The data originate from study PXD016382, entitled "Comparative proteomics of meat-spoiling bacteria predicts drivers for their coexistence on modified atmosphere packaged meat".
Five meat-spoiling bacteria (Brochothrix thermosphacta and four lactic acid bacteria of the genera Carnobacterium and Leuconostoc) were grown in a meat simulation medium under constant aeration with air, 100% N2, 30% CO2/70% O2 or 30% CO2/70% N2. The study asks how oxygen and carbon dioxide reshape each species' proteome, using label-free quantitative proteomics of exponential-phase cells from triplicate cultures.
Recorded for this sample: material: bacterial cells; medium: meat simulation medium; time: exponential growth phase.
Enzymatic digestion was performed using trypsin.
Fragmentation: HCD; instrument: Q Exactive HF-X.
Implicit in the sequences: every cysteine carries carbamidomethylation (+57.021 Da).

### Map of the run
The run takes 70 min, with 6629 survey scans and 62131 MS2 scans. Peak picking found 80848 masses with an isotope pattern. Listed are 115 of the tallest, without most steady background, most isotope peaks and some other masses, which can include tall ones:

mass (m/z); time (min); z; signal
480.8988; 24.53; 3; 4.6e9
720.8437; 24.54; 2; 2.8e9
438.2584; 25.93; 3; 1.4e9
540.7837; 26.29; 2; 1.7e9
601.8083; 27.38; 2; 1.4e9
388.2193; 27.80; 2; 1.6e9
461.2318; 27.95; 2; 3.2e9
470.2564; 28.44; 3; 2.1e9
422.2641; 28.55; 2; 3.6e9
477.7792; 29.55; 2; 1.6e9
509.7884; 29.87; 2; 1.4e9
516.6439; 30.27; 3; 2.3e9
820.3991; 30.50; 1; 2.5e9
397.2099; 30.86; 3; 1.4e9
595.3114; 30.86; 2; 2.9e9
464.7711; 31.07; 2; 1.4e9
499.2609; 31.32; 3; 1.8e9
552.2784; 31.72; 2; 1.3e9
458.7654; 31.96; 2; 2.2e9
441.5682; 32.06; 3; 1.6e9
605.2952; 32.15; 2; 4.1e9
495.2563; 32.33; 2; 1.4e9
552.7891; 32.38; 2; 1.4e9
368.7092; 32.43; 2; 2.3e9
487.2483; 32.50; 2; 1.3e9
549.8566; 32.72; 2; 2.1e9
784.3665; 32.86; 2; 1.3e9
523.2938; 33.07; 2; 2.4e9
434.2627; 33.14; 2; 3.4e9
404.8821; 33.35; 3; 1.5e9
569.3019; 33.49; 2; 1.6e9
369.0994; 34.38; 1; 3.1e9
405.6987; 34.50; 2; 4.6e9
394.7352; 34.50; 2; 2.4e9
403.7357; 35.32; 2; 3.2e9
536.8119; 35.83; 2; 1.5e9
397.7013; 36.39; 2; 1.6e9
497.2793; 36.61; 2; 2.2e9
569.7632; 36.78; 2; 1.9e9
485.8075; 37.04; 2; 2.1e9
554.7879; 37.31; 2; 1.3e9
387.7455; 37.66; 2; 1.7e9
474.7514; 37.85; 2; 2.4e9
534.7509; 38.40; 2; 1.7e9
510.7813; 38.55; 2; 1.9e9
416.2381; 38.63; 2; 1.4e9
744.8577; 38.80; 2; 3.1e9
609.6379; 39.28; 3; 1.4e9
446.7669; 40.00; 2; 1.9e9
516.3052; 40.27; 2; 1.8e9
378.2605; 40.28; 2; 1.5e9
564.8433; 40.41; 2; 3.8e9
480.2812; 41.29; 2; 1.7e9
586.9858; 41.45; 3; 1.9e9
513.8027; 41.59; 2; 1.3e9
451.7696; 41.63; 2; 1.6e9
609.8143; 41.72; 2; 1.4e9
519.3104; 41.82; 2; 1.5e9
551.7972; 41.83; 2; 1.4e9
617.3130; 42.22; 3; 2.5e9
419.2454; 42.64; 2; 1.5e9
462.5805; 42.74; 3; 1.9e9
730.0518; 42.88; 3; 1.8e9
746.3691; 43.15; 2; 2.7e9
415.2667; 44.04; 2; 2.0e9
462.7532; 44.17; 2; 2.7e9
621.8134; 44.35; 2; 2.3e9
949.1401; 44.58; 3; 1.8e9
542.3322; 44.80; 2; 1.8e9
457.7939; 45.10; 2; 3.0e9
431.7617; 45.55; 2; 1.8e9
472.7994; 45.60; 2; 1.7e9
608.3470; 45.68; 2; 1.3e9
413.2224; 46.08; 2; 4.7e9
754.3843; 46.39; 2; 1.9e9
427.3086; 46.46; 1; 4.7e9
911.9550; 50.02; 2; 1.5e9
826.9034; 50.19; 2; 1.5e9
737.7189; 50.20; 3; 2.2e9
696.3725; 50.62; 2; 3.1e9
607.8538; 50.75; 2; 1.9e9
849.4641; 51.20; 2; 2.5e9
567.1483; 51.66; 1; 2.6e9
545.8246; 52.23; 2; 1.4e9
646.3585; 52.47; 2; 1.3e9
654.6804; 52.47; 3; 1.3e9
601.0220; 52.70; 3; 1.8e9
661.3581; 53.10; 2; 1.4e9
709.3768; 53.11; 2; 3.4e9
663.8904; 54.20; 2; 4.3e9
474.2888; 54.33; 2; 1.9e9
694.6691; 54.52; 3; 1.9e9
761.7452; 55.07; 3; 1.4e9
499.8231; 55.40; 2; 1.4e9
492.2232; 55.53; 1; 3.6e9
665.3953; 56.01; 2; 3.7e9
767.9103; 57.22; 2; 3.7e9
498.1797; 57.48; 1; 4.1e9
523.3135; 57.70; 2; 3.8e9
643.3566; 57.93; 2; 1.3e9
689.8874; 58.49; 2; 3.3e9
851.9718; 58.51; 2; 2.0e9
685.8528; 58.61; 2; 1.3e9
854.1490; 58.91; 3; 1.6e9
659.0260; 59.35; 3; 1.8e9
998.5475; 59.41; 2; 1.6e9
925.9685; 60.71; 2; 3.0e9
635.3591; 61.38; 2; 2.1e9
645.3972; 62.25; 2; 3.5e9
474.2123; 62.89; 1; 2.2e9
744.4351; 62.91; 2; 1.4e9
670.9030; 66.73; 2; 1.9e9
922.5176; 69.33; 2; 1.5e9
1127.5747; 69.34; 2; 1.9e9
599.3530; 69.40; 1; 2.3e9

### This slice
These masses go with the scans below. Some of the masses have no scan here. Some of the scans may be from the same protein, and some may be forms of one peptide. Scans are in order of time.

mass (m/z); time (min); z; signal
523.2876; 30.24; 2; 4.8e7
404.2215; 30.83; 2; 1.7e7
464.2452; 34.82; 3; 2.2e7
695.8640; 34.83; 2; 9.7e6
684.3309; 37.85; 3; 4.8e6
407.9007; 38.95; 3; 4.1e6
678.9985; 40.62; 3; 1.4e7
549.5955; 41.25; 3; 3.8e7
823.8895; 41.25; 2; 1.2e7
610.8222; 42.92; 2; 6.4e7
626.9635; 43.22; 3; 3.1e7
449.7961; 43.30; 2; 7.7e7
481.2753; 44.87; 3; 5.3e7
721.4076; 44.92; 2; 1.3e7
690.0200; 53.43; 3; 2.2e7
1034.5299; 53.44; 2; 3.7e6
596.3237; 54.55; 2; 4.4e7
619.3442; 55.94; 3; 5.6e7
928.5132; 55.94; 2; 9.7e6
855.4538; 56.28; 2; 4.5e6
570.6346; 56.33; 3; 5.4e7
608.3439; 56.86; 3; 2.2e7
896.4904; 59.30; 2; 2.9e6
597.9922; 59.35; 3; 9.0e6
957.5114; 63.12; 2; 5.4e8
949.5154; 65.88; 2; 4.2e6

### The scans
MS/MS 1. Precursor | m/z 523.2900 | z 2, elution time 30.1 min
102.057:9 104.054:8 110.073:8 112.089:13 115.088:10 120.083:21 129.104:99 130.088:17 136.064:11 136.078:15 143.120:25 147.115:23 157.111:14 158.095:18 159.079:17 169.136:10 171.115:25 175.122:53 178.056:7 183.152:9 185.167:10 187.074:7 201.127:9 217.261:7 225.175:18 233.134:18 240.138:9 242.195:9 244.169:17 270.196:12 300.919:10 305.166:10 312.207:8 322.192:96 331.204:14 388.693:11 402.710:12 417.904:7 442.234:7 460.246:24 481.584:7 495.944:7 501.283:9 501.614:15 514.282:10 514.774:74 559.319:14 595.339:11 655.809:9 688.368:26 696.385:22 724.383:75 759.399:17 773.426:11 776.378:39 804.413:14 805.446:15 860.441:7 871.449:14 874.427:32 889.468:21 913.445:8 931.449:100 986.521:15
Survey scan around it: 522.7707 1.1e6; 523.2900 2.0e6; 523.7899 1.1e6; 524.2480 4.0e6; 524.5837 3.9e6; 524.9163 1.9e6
Best candidate: RLPNNEFR, probability 99%
Labelled peaks:
175.122,y1
322.192,y2
776.378,y6
388.693,y6++
889.468,y7
270.196,b2
595.339,b5
724.383,b6
871.449,b7
157.111,y1-H2O
158.095,y1-NH3
305.166,y2-NH3
696.385,a6
514.282,precursor-H2O++
514.774,precursor-NH3++
102.057,immonium E
112.089,immonium R-NH3
120.083,immonium F

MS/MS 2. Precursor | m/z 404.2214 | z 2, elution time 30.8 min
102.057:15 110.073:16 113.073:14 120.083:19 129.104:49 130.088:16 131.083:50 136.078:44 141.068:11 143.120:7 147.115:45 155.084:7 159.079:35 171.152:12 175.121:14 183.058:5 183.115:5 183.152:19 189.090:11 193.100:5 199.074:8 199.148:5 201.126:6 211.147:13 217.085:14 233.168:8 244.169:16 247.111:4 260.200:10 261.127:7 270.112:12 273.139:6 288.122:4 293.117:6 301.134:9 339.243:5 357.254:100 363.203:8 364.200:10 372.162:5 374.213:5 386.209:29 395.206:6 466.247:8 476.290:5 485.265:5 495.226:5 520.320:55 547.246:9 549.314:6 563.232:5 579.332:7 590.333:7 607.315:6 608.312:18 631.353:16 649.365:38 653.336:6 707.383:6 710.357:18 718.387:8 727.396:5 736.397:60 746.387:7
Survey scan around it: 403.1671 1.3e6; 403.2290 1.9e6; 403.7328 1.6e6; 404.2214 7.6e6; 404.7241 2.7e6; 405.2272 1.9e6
Best candidate: ASEYPIK, probability 99%
Labelled peaks:
147.115,y1
260.200,y2
357.254,y3
520.320,y4
649.365,y5
736.397,y6
159.079,b2
288.122,b3
129.104,y1-H2O
130.088,y1-NH3
339.243,y3-H2O
631.353,y5-H2O
718.387,y6-H2O
141.068,b2-H2O
270.112,b3-H2O
131.083,a2
183.152,PI-CO internal
189.090,SE-CO internal
199.074,SE-H2O internal
211.147,PI internal
217.085,SE internal
261.127,YP internal
293.117,EY internal
374.213,YPI internal
102.057,immonium E
136.078,immonium Y

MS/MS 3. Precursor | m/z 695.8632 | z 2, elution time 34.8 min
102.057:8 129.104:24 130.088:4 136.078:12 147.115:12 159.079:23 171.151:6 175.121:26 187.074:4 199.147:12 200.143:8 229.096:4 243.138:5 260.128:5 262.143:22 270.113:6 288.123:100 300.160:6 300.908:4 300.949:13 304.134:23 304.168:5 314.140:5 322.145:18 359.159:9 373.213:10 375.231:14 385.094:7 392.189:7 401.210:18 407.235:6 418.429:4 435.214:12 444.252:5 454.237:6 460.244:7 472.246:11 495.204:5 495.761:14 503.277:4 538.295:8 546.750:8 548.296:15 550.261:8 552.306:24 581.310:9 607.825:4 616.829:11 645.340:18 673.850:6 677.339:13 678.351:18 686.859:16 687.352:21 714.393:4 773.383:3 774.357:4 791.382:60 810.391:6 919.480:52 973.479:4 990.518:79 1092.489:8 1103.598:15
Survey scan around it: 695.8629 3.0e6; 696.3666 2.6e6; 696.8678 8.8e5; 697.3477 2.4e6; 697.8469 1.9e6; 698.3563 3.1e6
Best candidate: TGEIAKNELMER, probability 99%
Labelled peaks:
175.121,y1
304.168,y2
548.296,y4
677.339,y5
791.382,y6
919.480,y7
460.244,y7++
990.518,y8
495.761,y8++
1103.598,y9
552.306,y9++
616.829,y10++
645.340,y11++
159.079,b2
288.123,b3
401.210,b4
472.246,b5
714.393,b7
774.357,y6-NH3
607.825,y10-H2O++
270.113,b3-H2O
454.237,b5-H2O
260.128,a3
373.213,a4
444.252,a5
686.859,precursor-H2O++
687.352,precursor-NH3++
187.074,GE internal
200.143,AK internal
243.138,EI internal
300.160,GEI internal
102.057,immonium E

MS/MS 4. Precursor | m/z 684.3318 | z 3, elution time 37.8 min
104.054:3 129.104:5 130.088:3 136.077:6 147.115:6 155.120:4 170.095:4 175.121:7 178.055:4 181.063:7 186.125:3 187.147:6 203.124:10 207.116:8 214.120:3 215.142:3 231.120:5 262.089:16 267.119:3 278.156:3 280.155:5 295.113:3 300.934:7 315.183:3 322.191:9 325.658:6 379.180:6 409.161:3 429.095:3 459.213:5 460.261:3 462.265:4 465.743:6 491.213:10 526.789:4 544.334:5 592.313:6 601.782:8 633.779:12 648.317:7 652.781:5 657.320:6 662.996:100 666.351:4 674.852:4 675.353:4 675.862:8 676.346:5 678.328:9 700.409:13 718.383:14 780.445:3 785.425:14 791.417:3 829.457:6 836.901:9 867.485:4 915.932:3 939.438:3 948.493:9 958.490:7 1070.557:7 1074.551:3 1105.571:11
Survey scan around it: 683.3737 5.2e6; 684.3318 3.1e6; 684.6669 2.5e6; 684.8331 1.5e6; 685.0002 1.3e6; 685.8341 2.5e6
Best candidate: RIEGITDLGDESDRDGM[+15.9949]R, probability 90%
Labelled peaks:
175.121,y1
379.180,y3
325.658,y5++
491.213,y8++
633.779,y11++
785.425,b7
1070.557,b10
836.901,b15++
315.183,y3-CH4SO
459.213,y8-CH4SO++
601.782,y11-CH4SO++
662.996,precursor-CH4SO+++
678.328,precursor-H2O+++
104.054,immonium M

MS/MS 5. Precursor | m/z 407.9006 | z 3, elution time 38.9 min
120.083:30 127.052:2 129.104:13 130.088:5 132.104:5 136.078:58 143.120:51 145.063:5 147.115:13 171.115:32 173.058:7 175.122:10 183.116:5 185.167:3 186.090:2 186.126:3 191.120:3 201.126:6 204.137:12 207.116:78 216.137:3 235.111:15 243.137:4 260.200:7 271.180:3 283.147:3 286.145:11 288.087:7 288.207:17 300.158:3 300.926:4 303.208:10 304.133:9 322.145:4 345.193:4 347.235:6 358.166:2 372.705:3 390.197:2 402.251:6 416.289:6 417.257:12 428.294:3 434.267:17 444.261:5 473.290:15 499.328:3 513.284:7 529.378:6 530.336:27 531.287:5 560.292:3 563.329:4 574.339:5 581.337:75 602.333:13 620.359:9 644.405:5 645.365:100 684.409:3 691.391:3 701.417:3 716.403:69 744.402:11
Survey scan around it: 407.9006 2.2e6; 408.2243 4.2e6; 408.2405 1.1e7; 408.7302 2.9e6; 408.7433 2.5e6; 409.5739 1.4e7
Best candidate: RTSVSAFANIR, probability 90%
Labelled peaks:
175.122,y1
288.207,y2
402.251,y3
473.290,y4
620.359,y5
691.391,y6
345.193,b3
444.261,b4
602.333,b6
271.180,y2-NH3
513.284,b5-H2O
574.339,a6
120.083,immonium F
Another precursor seems to contribute: DGDLLVGK (2+, m/z 408.73): y1 147.115, b2 173.058, y2 204.137, b3 288.087, y3 303.208, y4 416.289, y5 529.378, y6 644.405

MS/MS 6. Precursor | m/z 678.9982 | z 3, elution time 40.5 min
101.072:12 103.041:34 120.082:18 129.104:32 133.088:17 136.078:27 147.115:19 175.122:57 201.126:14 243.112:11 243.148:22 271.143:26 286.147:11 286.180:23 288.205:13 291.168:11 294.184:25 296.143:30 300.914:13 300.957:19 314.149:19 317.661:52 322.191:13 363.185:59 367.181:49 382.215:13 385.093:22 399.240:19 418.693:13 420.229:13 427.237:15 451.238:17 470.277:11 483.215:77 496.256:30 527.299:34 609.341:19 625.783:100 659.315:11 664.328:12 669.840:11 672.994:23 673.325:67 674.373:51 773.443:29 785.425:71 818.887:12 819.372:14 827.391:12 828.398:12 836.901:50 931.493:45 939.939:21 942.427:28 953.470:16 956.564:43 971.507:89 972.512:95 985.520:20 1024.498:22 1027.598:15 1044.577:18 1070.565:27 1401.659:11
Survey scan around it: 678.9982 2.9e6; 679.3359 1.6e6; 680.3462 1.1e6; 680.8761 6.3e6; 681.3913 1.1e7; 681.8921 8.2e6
Relative to scan 4, this peptide measures about 16.00 Da lighter. Recurring here: that scan's b7, b10, b15++ and y1. Shifted by that mass, divided by the ion's charge: that scan's y3 to 363.185, y5++ to 317.661, y8++ to 483.215, y11++ to 625.783.
Best candidate: RIEGITDLGDESDRDGMR, probability 90%
Labelled peaks:
175.122,y1
363.185,y3
317.661,y5++
418.693,y7++
483.215,y8++
625.783,y11++
939.939,y17++
399.240,b3
785.425,b7
1070.565,b10
1401.659,b13
836.901,b15++
382.215,b3-NH3
672.994,precursor-H2O+++
673.325,precursor-NH3+++

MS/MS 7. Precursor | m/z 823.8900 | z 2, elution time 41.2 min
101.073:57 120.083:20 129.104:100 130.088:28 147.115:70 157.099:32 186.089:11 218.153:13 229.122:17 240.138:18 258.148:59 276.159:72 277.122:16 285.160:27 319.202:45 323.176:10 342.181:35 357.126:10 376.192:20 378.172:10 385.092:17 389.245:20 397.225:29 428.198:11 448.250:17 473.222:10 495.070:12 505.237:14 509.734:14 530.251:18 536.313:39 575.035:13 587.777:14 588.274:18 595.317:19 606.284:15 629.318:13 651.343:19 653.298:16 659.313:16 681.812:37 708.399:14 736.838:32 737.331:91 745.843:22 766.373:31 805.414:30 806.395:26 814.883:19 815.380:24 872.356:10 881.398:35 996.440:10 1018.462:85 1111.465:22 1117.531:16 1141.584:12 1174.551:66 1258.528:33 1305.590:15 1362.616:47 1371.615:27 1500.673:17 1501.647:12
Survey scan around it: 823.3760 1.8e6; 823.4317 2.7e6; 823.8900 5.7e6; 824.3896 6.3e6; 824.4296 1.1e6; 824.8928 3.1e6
Best candidate: GVQGMGVHDDDFIEK, probability 99%
Labelled peaks:
147.115,y1
276.159,y2
389.245,y3
536.313,y4
651.343,y5
1018.462,y8
509.734,y8++
1117.531,y9
1174.551,y10
587.777,y10++
1305.590,y11
653.298,y11++
1362.616,y12
681.812,y12++
745.843,y13++
157.099,b2
285.160,b3
342.181,b4
473.222,b5
530.251,b6
629.318,b7
766.373,b8
881.398,b9
996.440,b10
1111.465,b11
1258.528,b12
1371.615,b13
1500.673,b14
130.088,y1-NH3
258.148,y2-H2O
736.838,y13-H2O++
737.331,y13-NH3++
129.104,a2
814.883,precursor-H2O++
815.380,precursor-NH3++
186.089,QG internal
376.192,DFI internal
505.237,DFIE internal
101.073,immonium Q
120.083,immonium F
588.274,y10++ M+1

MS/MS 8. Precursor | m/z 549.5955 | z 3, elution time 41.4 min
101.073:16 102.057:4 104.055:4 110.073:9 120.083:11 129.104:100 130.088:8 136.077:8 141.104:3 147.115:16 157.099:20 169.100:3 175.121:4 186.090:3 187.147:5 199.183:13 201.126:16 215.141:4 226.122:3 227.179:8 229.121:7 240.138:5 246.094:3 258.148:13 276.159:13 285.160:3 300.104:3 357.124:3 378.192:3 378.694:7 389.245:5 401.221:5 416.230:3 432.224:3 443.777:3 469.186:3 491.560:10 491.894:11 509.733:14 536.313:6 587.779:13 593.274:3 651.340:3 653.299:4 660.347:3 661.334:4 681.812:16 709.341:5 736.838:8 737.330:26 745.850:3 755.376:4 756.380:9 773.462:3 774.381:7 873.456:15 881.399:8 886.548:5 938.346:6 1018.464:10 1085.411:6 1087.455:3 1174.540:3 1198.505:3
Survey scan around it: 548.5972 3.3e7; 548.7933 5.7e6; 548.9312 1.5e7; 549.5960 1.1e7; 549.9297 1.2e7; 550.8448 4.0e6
The same neutral mass as scan 7, in a different charge state and at about the same time. Shared peaks include scan 7's y5, y8, y8++, y10, y10++, y11++, y12++ and y13++.
Best candidate: GVQGMGVHDDDFIEK, probability 99%
Labelled peaks:
147.115,y1
276.159,y2
389.245,y3
536.313,y4
651.340,y5
1018.464,y8
509.733,y8++
1174.540,y10
587.779,y10++
653.299,y11++
681.812,y12++
745.850,y13++
157.099,b2
285.160,b3
881.399,b9
130.088,y1-NH3
258.148,y2-H2O
736.838,y13-H2O++
737.330,y13-NH3++
129.104,a2
186.090,QG internal
246.094,GMG internal
101.073,immonium Q
102.057,immonium E
104.055,immonium M
110.073,immonium H
120.083,immonium F

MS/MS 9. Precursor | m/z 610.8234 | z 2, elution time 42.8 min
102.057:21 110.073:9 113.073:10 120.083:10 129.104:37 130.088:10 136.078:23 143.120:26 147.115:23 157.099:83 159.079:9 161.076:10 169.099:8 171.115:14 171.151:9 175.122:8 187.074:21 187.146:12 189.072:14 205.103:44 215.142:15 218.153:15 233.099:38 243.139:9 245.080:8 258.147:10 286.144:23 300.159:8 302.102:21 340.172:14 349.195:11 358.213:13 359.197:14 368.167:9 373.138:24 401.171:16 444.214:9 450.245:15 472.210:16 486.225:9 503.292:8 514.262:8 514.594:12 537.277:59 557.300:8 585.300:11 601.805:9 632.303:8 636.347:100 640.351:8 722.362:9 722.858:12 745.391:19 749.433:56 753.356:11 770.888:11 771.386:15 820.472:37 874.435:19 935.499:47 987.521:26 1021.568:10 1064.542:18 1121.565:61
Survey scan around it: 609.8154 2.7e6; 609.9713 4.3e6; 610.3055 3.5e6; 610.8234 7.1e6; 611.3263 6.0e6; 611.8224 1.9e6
Best candidate: VGEDAIVSTMAK, probability 99%
Labelled peaks:
147.115,y1
218.153,y2
349.195,y3
450.245,y4
537.277,y5
636.347,y6
749.433,y7
820.472,y8
935.499,y9
1064.542,y10
1121.565,y11
157.099,b2
286.144,b3
401.171,b4
472.210,b5
585.300,b6
130.088,y1-NH3
129.104,a2
258.147,a3
444.214,a5
557.300,a6
159.079,GE-CO internal
187.074,GE internal
205.103,TM-CO internal
233.099,TM internal
245.080,ED internal
300.159,DAI internal
302.102,GED internal
373.138,GEDA internal
102.057,immonium E

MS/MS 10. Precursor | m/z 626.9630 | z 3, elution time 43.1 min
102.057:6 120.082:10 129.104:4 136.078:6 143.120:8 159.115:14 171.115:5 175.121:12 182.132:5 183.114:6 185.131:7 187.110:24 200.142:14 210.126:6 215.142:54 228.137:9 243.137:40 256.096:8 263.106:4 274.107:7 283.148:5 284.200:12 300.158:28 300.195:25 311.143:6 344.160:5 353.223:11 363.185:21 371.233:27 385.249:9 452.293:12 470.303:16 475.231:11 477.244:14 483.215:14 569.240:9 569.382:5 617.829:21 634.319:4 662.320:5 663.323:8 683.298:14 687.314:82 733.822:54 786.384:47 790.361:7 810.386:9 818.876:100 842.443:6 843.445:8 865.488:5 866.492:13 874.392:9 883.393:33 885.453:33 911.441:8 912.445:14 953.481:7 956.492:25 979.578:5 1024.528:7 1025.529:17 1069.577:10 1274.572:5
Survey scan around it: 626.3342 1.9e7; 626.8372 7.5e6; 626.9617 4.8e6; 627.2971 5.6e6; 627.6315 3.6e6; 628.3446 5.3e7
Compared with scan 6, this peptide measures about 156.11 Da lighter. Recurring here: that scan's y1, y3 and y8++. Moved by the same mass: that scan's b3 to 243.137 (b2 here).
Best candidate: IEGITDLGDESDRDGMR, probability 99%
Labelled peaks:
175.121,y1
363.185,y3
634.319,y5
483.215,y8++
569.240,y10++
683.298,y12++
733.822,y13++
790.361,y14++
818.876,y15++
883.393,y16++
243.137,b2
300.158,b3
874.392,y16-H2O++
215.142,a2
102.057,immonium E

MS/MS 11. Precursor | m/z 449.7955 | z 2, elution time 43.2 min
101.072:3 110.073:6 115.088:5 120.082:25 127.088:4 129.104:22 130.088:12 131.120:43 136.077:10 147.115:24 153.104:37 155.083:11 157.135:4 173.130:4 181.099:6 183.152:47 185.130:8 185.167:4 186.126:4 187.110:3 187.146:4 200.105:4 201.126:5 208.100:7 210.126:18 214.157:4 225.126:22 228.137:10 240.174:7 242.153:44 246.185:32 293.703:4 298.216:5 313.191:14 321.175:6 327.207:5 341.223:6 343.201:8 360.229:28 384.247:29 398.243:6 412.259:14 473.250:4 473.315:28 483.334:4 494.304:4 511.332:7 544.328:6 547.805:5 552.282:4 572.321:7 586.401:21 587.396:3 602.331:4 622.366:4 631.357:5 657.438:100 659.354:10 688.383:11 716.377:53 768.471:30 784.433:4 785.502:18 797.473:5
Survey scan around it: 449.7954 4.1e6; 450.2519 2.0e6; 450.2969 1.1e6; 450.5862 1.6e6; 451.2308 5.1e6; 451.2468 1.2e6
Best candidate: IQAIINVK, probability 99%
Labelled peaks:
147.115,y1
246.185,y2
360.229,y3
473.315,y4
586.401,y5
293.703,y5++
657.438,y6
785.502,y7
242.153,b2
313.191,b3
129.104,y1-H2O
130.088,y1-NH3
343.201,y3-NH3
768.471,y7-NH3
225.126,b2-NH3
214.157,a2
157.135,AI-CO internal
185.130,AI internal
200.105,QA internal
228.137,IN internal
298.216,AII internal
327.207,INV internal
341.223,IIN internal
412.259,AIIN internal
101.072,immonium Q

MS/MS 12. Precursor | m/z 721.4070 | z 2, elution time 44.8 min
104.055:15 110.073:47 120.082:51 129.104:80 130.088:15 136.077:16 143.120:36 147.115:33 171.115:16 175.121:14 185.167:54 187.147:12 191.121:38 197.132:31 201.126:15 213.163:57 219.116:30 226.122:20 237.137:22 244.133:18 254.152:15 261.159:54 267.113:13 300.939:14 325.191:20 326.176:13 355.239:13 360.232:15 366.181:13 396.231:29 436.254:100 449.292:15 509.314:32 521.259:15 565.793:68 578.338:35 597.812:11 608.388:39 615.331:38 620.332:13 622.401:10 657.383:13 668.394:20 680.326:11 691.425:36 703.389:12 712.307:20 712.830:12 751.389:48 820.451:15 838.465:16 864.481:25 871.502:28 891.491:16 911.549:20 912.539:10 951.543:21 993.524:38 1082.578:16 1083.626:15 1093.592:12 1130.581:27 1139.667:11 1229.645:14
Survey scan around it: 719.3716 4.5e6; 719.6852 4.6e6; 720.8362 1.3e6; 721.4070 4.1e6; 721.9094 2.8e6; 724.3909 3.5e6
Best candidate: IVVHELPYMVNK, probability 99%
Labelled peaks:
147.115,y1
261.159,y2
360.232,y3
751.389,y6
864.481,y7
993.524,y8
1130.581,y9
565.793,y9++
1229.645,y10
615.331,y10++
213.163,b2
449.292,b4
578.338,b5
691.425,b6
951.543,b8
1082.578,b9
129.104,y1-H2O
130.088,y1-NH3
244.133,y2-NH3
185.167,a2
237.137,VH internal
267.113,HE internal
366.181,VHE internal
104.055,immonium M
110.073,immonium H
136.077,immonium Y

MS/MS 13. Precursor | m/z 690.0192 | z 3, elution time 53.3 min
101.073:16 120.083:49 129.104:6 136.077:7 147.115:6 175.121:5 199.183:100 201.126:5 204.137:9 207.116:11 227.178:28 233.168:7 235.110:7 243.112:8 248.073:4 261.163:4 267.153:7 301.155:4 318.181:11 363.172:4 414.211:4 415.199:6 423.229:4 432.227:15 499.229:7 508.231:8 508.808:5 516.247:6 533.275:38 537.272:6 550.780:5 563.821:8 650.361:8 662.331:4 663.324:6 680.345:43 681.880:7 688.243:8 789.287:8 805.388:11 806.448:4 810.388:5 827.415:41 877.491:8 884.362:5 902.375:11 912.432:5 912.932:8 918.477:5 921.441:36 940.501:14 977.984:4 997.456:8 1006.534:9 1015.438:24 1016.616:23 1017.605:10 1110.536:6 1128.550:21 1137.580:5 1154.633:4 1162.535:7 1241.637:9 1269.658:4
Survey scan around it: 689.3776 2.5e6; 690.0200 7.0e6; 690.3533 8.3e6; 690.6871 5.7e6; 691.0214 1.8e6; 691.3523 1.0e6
Best candidate: LISCSTHDTLLFFTNNGK, probability 99%
Labelled peaks:
147.115,y1
204.137,y2
318.181,y3
432.227,y4
533.275,y5
680.345,y6
827.415,y7
414.211,y7++
940.501,y8
1154.633,y10
1269.658,y11
921.441,y16++
977.984,y17++
227.178,b2
662.331,b6
508.231,b9++
1128.550,b10
1241.637,b11
129.104,y1-H2O
301.155,y3-NH3
415.199,y4-NH3
516.247,y5-NH3
663.324,y6-NH3
810.388,y7-NH3
912.432,y16-H2O++
912.932,y16-NH3++
997.456,b9-H2O
499.229,b9-H2O++
1110.536,b10-H2O
199.183,a2
201.126,IS internal
233.168,LF-CO internal
248.073,SC internal
261.163,LF internal
363.172,FTN internal
120.083,immonium F
Another precursor seems to contribute: GANMENILNFEK (2+, m/z 690.35): b3 243.112, y3 423.229, y4 537.272, y5 650.361, y7 877.491, y8 1006.534, y9 1137.580

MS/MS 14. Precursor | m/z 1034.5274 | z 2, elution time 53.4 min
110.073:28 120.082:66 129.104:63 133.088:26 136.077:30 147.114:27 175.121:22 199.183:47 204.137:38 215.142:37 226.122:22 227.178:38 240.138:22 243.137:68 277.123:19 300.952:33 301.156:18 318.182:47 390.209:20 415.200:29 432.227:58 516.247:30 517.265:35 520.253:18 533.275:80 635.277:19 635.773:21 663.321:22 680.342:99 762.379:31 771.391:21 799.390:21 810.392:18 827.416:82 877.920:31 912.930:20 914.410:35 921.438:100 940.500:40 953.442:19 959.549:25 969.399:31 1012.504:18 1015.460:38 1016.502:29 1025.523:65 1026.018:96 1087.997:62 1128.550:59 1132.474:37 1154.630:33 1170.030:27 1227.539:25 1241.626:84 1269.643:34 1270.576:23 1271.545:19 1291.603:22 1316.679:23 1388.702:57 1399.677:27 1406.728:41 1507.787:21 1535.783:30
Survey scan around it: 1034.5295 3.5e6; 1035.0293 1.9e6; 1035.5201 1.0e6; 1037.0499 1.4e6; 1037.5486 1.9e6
The same neutral mass as scan 13, at another charge and at about the same time. Shared peaks include scan 13's y4, y5, y6, y7, y8, y10, y11 and y16++.
Best candidate: LISCSTHDTLLFFTNNGK, probability 99%
Labelled peaks:
147.114,y1
204.137,y2
318.182,y3
432.227,y4
533.275,y5
680.342,y6
827.416,y7
940.500,y8
1154.630,y10
1269.643,y11
1406.728,y12
1507.787,y13
877.920,y15++
921.438,y16++
227.178,b2
799.390,b7
914.410,b8
1015.460,b9
1128.550,b10
1241.626,b11
1388.702,b12
1535.783,b13
129.104,y1-H2O
301.156,y3-NH3
415.200,y4-NH3
516.247,y5-NH3
663.321,y6-NH3
810.392,y7-NH3
912.930,y16-NH3++
199.183,a2
771.391,a7
1025.523,precursor-H2O++
1026.018,precursor-NH3++
215.142,TL internal
110.073,immonium H
120.082,immonium F

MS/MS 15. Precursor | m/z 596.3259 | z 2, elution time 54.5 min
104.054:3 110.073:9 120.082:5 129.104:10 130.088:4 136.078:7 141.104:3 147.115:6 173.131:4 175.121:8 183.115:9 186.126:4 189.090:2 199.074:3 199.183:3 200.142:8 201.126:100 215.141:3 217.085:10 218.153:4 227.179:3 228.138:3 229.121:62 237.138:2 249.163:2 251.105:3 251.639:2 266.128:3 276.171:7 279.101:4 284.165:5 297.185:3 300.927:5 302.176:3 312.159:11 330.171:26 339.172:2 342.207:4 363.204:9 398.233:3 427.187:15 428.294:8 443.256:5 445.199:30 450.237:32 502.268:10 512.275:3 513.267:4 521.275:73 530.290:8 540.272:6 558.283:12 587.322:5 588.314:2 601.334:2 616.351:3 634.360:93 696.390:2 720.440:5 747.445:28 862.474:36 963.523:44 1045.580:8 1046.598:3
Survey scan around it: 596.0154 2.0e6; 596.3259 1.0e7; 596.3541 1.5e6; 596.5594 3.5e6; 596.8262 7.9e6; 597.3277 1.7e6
Best candidate: DLTDILASSTR, probability 99%
Labelled peaks:
175.121,y1
276.171,y2
363.204,y3
450.237,y4
521.275,y5
634.360,y6
747.445,y7
862.474,y8
963.523,y9
229.121,b2
330.171,b3
445.199,b4
558.283,b5
616.351,y6-H2O
530.290,y10-NH3++
312.159,b3-H2O
427.187,b4-H2O
540.272,b5-H2O
201.126,a2
302.176,a3
587.322,precursor-H2O++
189.090,ST internal
199.074,TD-H2O internal
199.183,IL-CO internal
215.141,LT internal
217.085,TD internal
227.179,IL internal
342.207,DIL internal
443.256,LTDI internal

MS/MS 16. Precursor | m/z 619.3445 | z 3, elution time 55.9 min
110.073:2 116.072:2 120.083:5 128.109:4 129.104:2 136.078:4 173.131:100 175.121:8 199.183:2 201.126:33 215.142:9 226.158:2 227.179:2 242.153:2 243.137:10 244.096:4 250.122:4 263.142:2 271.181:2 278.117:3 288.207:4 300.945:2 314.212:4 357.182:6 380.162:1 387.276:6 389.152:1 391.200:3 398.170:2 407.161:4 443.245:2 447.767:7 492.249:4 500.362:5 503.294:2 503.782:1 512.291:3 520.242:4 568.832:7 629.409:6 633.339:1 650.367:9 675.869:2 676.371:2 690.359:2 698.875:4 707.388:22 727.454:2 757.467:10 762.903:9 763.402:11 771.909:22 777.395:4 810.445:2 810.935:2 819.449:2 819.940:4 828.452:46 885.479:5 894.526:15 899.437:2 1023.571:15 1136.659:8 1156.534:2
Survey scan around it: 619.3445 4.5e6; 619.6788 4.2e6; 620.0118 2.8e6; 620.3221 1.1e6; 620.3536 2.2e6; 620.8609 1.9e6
Best candidate: SILENYLEHQEIVIR, probability 99%
Labelled peaks:
175.121,y1
288.207,y2
387.276,y3
500.362,y4
629.409,y5
757.467,y6
894.526,y7
447.767,y7++
1023.571,y8
512.291,y8++
1136.659,y9
568.832,y9++
650.367,y10++
707.388,y11++
771.909,y12++
828.452,y13++
201.126,b2
314.212,b3
271.181,y2-NH3
698.875,y11-NH3++
762.903,y12-H2O++
763.402,y12-NH3++
819.449,y13-H2O++
819.940,y13-NH3++
173.131,a2
199.183,IL-CO internal
215.142,LE-CO internal
227.179,IL internal
243.137,LE internal
244.096,EN internal
250.122,NY-CO internal
278.117,NY internal
357.182,LEN internal
389.152,ENY-H2O internal
391.200,NYL internal
407.161,ENY internal
110.073,immonium H
136.078,immonium Y

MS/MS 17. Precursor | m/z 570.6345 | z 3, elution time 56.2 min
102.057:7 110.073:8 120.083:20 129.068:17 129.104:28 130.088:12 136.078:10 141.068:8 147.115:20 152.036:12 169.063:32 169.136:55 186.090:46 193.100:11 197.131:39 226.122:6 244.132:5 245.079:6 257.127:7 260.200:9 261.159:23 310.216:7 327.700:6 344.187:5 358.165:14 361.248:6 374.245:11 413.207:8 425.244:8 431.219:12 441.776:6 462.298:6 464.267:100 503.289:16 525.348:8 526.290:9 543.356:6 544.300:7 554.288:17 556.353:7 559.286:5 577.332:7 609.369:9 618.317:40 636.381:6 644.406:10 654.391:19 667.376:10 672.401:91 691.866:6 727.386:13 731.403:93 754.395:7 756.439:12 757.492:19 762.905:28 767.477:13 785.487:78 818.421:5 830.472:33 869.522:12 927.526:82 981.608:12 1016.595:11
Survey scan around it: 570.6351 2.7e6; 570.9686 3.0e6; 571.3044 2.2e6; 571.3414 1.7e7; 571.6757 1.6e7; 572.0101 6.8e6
Best candidate: GQAADNHFLFFTTLK, probability 99%
Labelled peaks:
147.115,y1
260.200,y2
361.248,y3
462.298,y4
609.369,y5
756.439,y6
869.522,y7
1016.595,y8
577.332,y9++
691.866,y11++
727.386,y12++
762.905,y13++
186.090,b2
257.127,b3
129.104,y1-H2O
130.088,y1-NH3
754.395,y13-NH3++
818.421,y14-NH3++
169.063,b2-NH3
110.073,immonium H
120.083,immonium F
Another precursor seems to contribute: KLSLTEIPVIDEINK (3+, m/z 571.34): y2 261.159, y3 374.245, y4 503.289, b5 543.356, y5 618.317, b6 672.401, y6 731.403, b7 785.487, y7 830.472, y8 927.526, b9 981.608

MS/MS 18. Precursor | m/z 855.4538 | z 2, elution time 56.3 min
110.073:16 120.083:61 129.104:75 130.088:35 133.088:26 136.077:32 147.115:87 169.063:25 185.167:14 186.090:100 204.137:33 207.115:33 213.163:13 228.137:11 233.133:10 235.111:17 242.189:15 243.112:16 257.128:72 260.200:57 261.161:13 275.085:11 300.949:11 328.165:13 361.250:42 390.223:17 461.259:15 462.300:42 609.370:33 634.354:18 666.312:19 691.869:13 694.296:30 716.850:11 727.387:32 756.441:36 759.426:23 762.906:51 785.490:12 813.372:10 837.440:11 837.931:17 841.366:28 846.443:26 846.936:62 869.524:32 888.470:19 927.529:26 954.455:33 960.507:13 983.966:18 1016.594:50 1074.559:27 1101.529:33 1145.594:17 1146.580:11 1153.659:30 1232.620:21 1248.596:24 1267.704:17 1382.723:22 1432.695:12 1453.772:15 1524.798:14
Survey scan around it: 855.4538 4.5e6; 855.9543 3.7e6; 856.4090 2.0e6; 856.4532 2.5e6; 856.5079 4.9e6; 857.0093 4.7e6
The same neutral mass as scan 17, in a different charge state and at about the same time. Shared peaks include scan 17's y4, y5, y6, y7, y8, y11++, y12++ and y13++.
Best candidate: GQAADNHFLFFTTLK, probability 90%
Labelled peaks:
147.115,y1
260.200,y2
361.250,y3
462.300,y4
609.370,y5
756.441,y6
869.524,y7
1016.594,y8
1153.659,y9
1267.704,y10
634.354,y10++
1382.723,y11
691.869,y11++
1453.772,y12
727.387,y12++
1524.798,y13
762.906,y13++
186.090,b2
257.128,b3
328.165,b4
694.296,b7
841.366,b8
954.455,b9
1101.529,b10
1248.596,b11
129.104,y1-H2O
130.088,y1-NH3
242.189,y2-H2O
169.063,b2-NH3
666.312,b12-H2O++
1432.695,b13-H2O
716.850,b13-H2O++
813.372,a8
846.443,precursor-H2O++
846.936,precursor-NH3++
110.073,immonium H
120.083,immonium F

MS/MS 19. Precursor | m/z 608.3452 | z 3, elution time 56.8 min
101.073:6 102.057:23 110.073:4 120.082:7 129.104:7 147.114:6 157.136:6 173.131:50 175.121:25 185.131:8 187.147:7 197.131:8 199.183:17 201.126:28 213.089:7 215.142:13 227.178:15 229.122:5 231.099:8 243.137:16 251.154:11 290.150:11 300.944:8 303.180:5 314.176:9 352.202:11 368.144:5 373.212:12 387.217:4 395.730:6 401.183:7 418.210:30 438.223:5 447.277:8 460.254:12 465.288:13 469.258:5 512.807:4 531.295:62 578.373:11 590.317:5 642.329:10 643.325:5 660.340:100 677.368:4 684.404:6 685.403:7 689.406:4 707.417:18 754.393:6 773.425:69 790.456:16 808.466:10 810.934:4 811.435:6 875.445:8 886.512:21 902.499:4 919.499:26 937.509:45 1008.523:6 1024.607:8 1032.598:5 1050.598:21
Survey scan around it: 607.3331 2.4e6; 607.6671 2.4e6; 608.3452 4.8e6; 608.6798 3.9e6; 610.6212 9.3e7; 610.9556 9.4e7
Best candidate: IHTIIETELLEIQDR, probability 99%
Labelled peaks:
175.121,y1
290.150,y2
418.210,y3
531.295,y4
660.340,y5
773.425,y6
387.217,y6++
886.512,y7
251.154,b2
352.202,b3
465.288,b4
578.373,b5
707.417,b6
808.466,b7
937.509,b8
469.258,b8++
1050.598,b9
401.183,y3-NH3
642.329,y5-H2O
447.277,b4-H2O
689.406,b6-H2O
790.456,b7-H2O
395.730,b7-H2O++
919.499,b8-H2O
460.254,b8-H2O++
187.147,TI-CO internal
197.131,TI-H2O internal
199.183,II-CO internal
213.089,ET-H2O internal
215.142,TI internal
227.178,II internal
231.099,ET internal
243.137,IE internal
101.073,immonium Q
102.057,immonium E
110.073,immonium H

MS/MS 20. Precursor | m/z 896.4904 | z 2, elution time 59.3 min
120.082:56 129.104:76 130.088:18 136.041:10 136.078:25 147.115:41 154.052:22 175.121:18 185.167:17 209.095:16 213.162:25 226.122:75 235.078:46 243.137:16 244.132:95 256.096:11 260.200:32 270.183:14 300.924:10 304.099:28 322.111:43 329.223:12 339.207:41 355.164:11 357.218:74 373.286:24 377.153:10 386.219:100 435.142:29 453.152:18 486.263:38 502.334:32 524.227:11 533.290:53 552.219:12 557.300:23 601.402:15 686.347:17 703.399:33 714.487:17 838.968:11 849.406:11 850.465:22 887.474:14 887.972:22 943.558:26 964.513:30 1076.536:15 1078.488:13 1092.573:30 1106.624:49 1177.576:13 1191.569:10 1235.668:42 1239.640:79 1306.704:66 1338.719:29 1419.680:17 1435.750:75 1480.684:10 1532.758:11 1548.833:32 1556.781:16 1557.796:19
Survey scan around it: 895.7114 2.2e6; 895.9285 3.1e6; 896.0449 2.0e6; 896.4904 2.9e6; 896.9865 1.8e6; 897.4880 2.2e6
Best candidate: DKIEAEYNDLVELIK, probability 90%
Labelled peaks:
147.115,y1
260.200,y2
373.286,y3
502.334,y4
601.402,y5
714.487,y6
943.558,y8
1106.624,y9
1235.668,y10
1306.704,y11
1435.750,y12
1548.833,y13
838.968,y14++
244.132,b2
357.218,b3
486.263,b4
557.300,b5
686.347,b6
849.406,b7
1078.488,b9
1191.569,b10
1419.680,b12
1532.758,b13
129.104,y1-H2O
130.088,y1-NH3
226.122,b2-H2O
339.207,b3-H2O
329.223,a3
887.474,precursor-H2O++
887.972,precursor-NH3++
185.167,LV-CO internal
213.162,LV internal
243.137,IE internal
136.078,immonium Y

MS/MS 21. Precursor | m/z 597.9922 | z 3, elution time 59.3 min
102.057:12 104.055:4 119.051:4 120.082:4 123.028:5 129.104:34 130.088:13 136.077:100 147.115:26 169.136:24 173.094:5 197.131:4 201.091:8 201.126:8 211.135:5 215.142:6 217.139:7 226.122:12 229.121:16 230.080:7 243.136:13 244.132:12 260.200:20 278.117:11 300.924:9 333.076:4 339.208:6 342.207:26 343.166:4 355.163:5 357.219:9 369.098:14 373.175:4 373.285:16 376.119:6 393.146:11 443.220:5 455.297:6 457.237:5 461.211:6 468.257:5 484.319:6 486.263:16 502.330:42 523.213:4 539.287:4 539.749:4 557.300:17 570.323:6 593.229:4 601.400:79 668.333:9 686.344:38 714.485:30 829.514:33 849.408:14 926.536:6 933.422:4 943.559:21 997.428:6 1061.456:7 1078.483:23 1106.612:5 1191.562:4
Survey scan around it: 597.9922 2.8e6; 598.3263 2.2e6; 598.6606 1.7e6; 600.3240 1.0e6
Same neutral mass as scan 20, in a different charge state and at about the same time. Recurring here: that scan's b10, y1, y2, y3, y4, y5, y6 and y8.
Best candidate: DKIEAEYNDLVELIK, probability 99%
Labelled peaks:
147.115,y1
260.200,y2
373.285,y3
502.330,y4
601.400,y5
714.485,y6
829.514,y7
943.559,y8
244.132,b2
357.219,b3
486.263,b4
557.300,b5
686.344,b6
849.408,b7
1078.483,b9
539.749,b9++
1191.562,b10
129.104,y1-H2O
130.088,y1-NH3
484.319,y4-H2O
926.536,y8-NH3
226.122,b2-H2O
339.208,b3-H2O
539.287,b5-H2O
668.333,b6-H2O
1061.456,b9-NH3
173.094,EA-CO internal
201.091,EA internal
201.126,DL-CO internal
215.142,IE-CO internal
229.121,DL internal
230.080,ND internal
243.136,IE internal
278.117,YN internal
342.207,LVE internal
343.166,NDL internal
393.146,YND internal
443.220,IEAE internal
457.237,DLVE internal
102.057,immonium E
136.077,immonium Y

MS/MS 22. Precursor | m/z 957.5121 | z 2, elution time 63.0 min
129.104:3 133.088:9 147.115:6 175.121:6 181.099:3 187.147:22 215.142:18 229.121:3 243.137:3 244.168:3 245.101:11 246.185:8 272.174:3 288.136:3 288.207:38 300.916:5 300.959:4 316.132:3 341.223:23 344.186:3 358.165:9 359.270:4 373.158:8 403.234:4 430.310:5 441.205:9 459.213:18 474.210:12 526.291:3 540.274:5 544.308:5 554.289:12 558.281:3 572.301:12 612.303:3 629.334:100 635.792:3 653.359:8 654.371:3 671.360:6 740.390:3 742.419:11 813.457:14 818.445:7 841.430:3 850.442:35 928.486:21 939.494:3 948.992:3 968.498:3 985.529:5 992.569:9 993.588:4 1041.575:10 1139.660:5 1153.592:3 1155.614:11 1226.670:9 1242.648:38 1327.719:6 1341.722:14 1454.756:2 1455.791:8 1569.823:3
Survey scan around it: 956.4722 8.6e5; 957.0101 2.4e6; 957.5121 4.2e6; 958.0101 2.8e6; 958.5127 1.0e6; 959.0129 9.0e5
Best candidate: LTPM[+15.9949]QTSFGFNMLAIVK, probability 99%
Labelled peaks:
147.115,y1
246.185,y2
359.270,y3
430.310,y4
992.569,y9
1226.670,y11
1327.719,y12
1455.791,y13
850.442,y15++
215.142,b2
129.104,y1-H2O
818.445,y15-CH4SO++
841.430,y15-H2O++
187.147,a2
948.992,precursor-NH3++
373.158,PM[+15.9949]Q internal
474.210,TPM[+15.9949]Q internal
Another precursor seems to contribute: TIEDLVSNLDAIPEDIR (2+, m/z 957.01): y1 175.121, y2 288.207, b3 344.186, y3 403.234, b4 459.213, b5 572.301, y5 629.334, y6 742.419, y7 813.457, y8 928.486, b9 985.529, y9 1041.575, y10 1155.614, y11 1242.648, y12 1341.722, y14 1569.823

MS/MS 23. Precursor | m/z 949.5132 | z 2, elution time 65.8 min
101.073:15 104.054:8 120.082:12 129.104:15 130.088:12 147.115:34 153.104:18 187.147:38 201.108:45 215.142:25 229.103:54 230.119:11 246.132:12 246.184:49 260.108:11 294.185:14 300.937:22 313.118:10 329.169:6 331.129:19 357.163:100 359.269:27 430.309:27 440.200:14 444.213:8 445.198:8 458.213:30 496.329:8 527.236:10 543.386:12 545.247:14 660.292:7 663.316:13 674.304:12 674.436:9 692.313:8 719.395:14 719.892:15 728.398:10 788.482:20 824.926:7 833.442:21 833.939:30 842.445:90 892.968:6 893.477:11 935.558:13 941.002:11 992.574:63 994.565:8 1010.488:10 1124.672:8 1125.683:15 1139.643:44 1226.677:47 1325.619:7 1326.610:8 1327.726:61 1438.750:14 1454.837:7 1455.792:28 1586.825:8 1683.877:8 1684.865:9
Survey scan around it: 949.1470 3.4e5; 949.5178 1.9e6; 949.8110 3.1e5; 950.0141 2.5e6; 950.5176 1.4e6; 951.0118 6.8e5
Relative to scan 22, this peptide measures about 16.00 Da lighter. The peaks in common include scan 22's y1, y2, y3, y4, y9, y11, y12 and y13. Moved by the same mass, divided by the ion's charge: scan 22's y15++ to 842.445.
Best candidate: LTPMQTSFGFNMLAIVK, probability 99%
Labelled peaks:
147.115,y1
246.184,y2
359.269,y3
430.309,y4
674.436,y6
788.482,y7
935.558,y8
992.574,y9
1139.643,y10
1226.677,y11
1327.726,y12
1455.792,y13
728.398,y13++
1586.825,y14
1683.877,y15
842.445,y15++
892.968,y16++
215.142,b2
129.104,y1-H2O
130.088,y1-NH3
1438.750,y13-NH3
719.395,y13-H2O++
833.442,y15-H2O++
833.939,y15-NH3++
294.185,b3-H2O
187.147,a2
941.002,precursor-NH3++
201.108,PM-CO internal
229.103,PM internal
230.119,QT internal
260.108,MQ internal
357.163,PMQ internal
458.213,TPMQ internal
545.247,PMQTS internal
692.313,PMQTSF internal
101.073,immonium Q
104.054,immonium M
120.082,immonium F
719.892,y13-H2O++ M+1
893.477,y16++ M+1

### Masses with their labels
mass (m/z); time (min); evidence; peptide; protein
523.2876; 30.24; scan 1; RLPNNEFR; gyrA
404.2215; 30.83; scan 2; ASEYPIK; gyrA
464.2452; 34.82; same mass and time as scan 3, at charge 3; TGEIAKNELMER; gyrA
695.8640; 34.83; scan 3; TGEIAKNELMER; gyrA
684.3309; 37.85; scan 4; RIEGITDLGDESDRDGM[+15.9949]R; gyrA
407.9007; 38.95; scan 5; RTSVSAFANIR; gyrA
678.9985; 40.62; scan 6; RIEGITDLGDESDRDGMR; gyrA
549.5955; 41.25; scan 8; GVQGMGVHDDDFIEK; gyrA
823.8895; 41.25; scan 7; GVQGMGVHDDDFIEK; gyrA
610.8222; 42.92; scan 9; VGEDAIVSTMAK; gyrA
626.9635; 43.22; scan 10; IEGITDLGDESDRDGMR; gyrA
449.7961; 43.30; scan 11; IQAIINVK; gyrA
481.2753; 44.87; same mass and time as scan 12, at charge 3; IVVHELPYMVNK; gyrA
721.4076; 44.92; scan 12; IVVHELPYMVNK; gyrA
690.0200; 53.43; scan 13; LISCSTHDTLLFFTNNGK; gyrA
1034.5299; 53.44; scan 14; LISCSTHDTLLFFTNNGK; gyrA
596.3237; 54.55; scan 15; DLTDILASSTR; gyrA
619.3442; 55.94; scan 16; SILENYLEHQEIVIR; gyrA
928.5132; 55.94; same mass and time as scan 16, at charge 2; SILENYLEHQEIVIR; gyrA
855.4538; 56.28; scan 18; GQAADNHFLFFTTLK; gyrA
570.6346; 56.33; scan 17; GQAADNHFLFFTTLK; gyrA
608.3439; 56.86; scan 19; IHTIIETELLEIQDR; gyrA
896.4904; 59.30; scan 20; DKIEAEYNDLVELIK; gyrA
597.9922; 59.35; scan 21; DKIEAEYNDLVELIK; gyrA
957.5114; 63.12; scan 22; LTPM[+15.9949]QTSFGFNMLAIVK; gyrA
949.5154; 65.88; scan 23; LTPMQTSFGFNMLAIVK; gyrA

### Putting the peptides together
- Scans 1, 2, 3, 4, 5, 6, 7, 8, 9, 10, 11, 12, 13, 14, 15, 16, 17, 18, 19, 20, 21, 22 and 23: 17 peptides of DNA gyrase subunit A (gyrA, A0AAW9K1X2). These scans cover residues 259-270, 285-302, 323-339, 349-363, 402-413, 438-478, 518-525, 533-565, 598-620, 625-635, 726-732 and 795-806 of its 849 residues.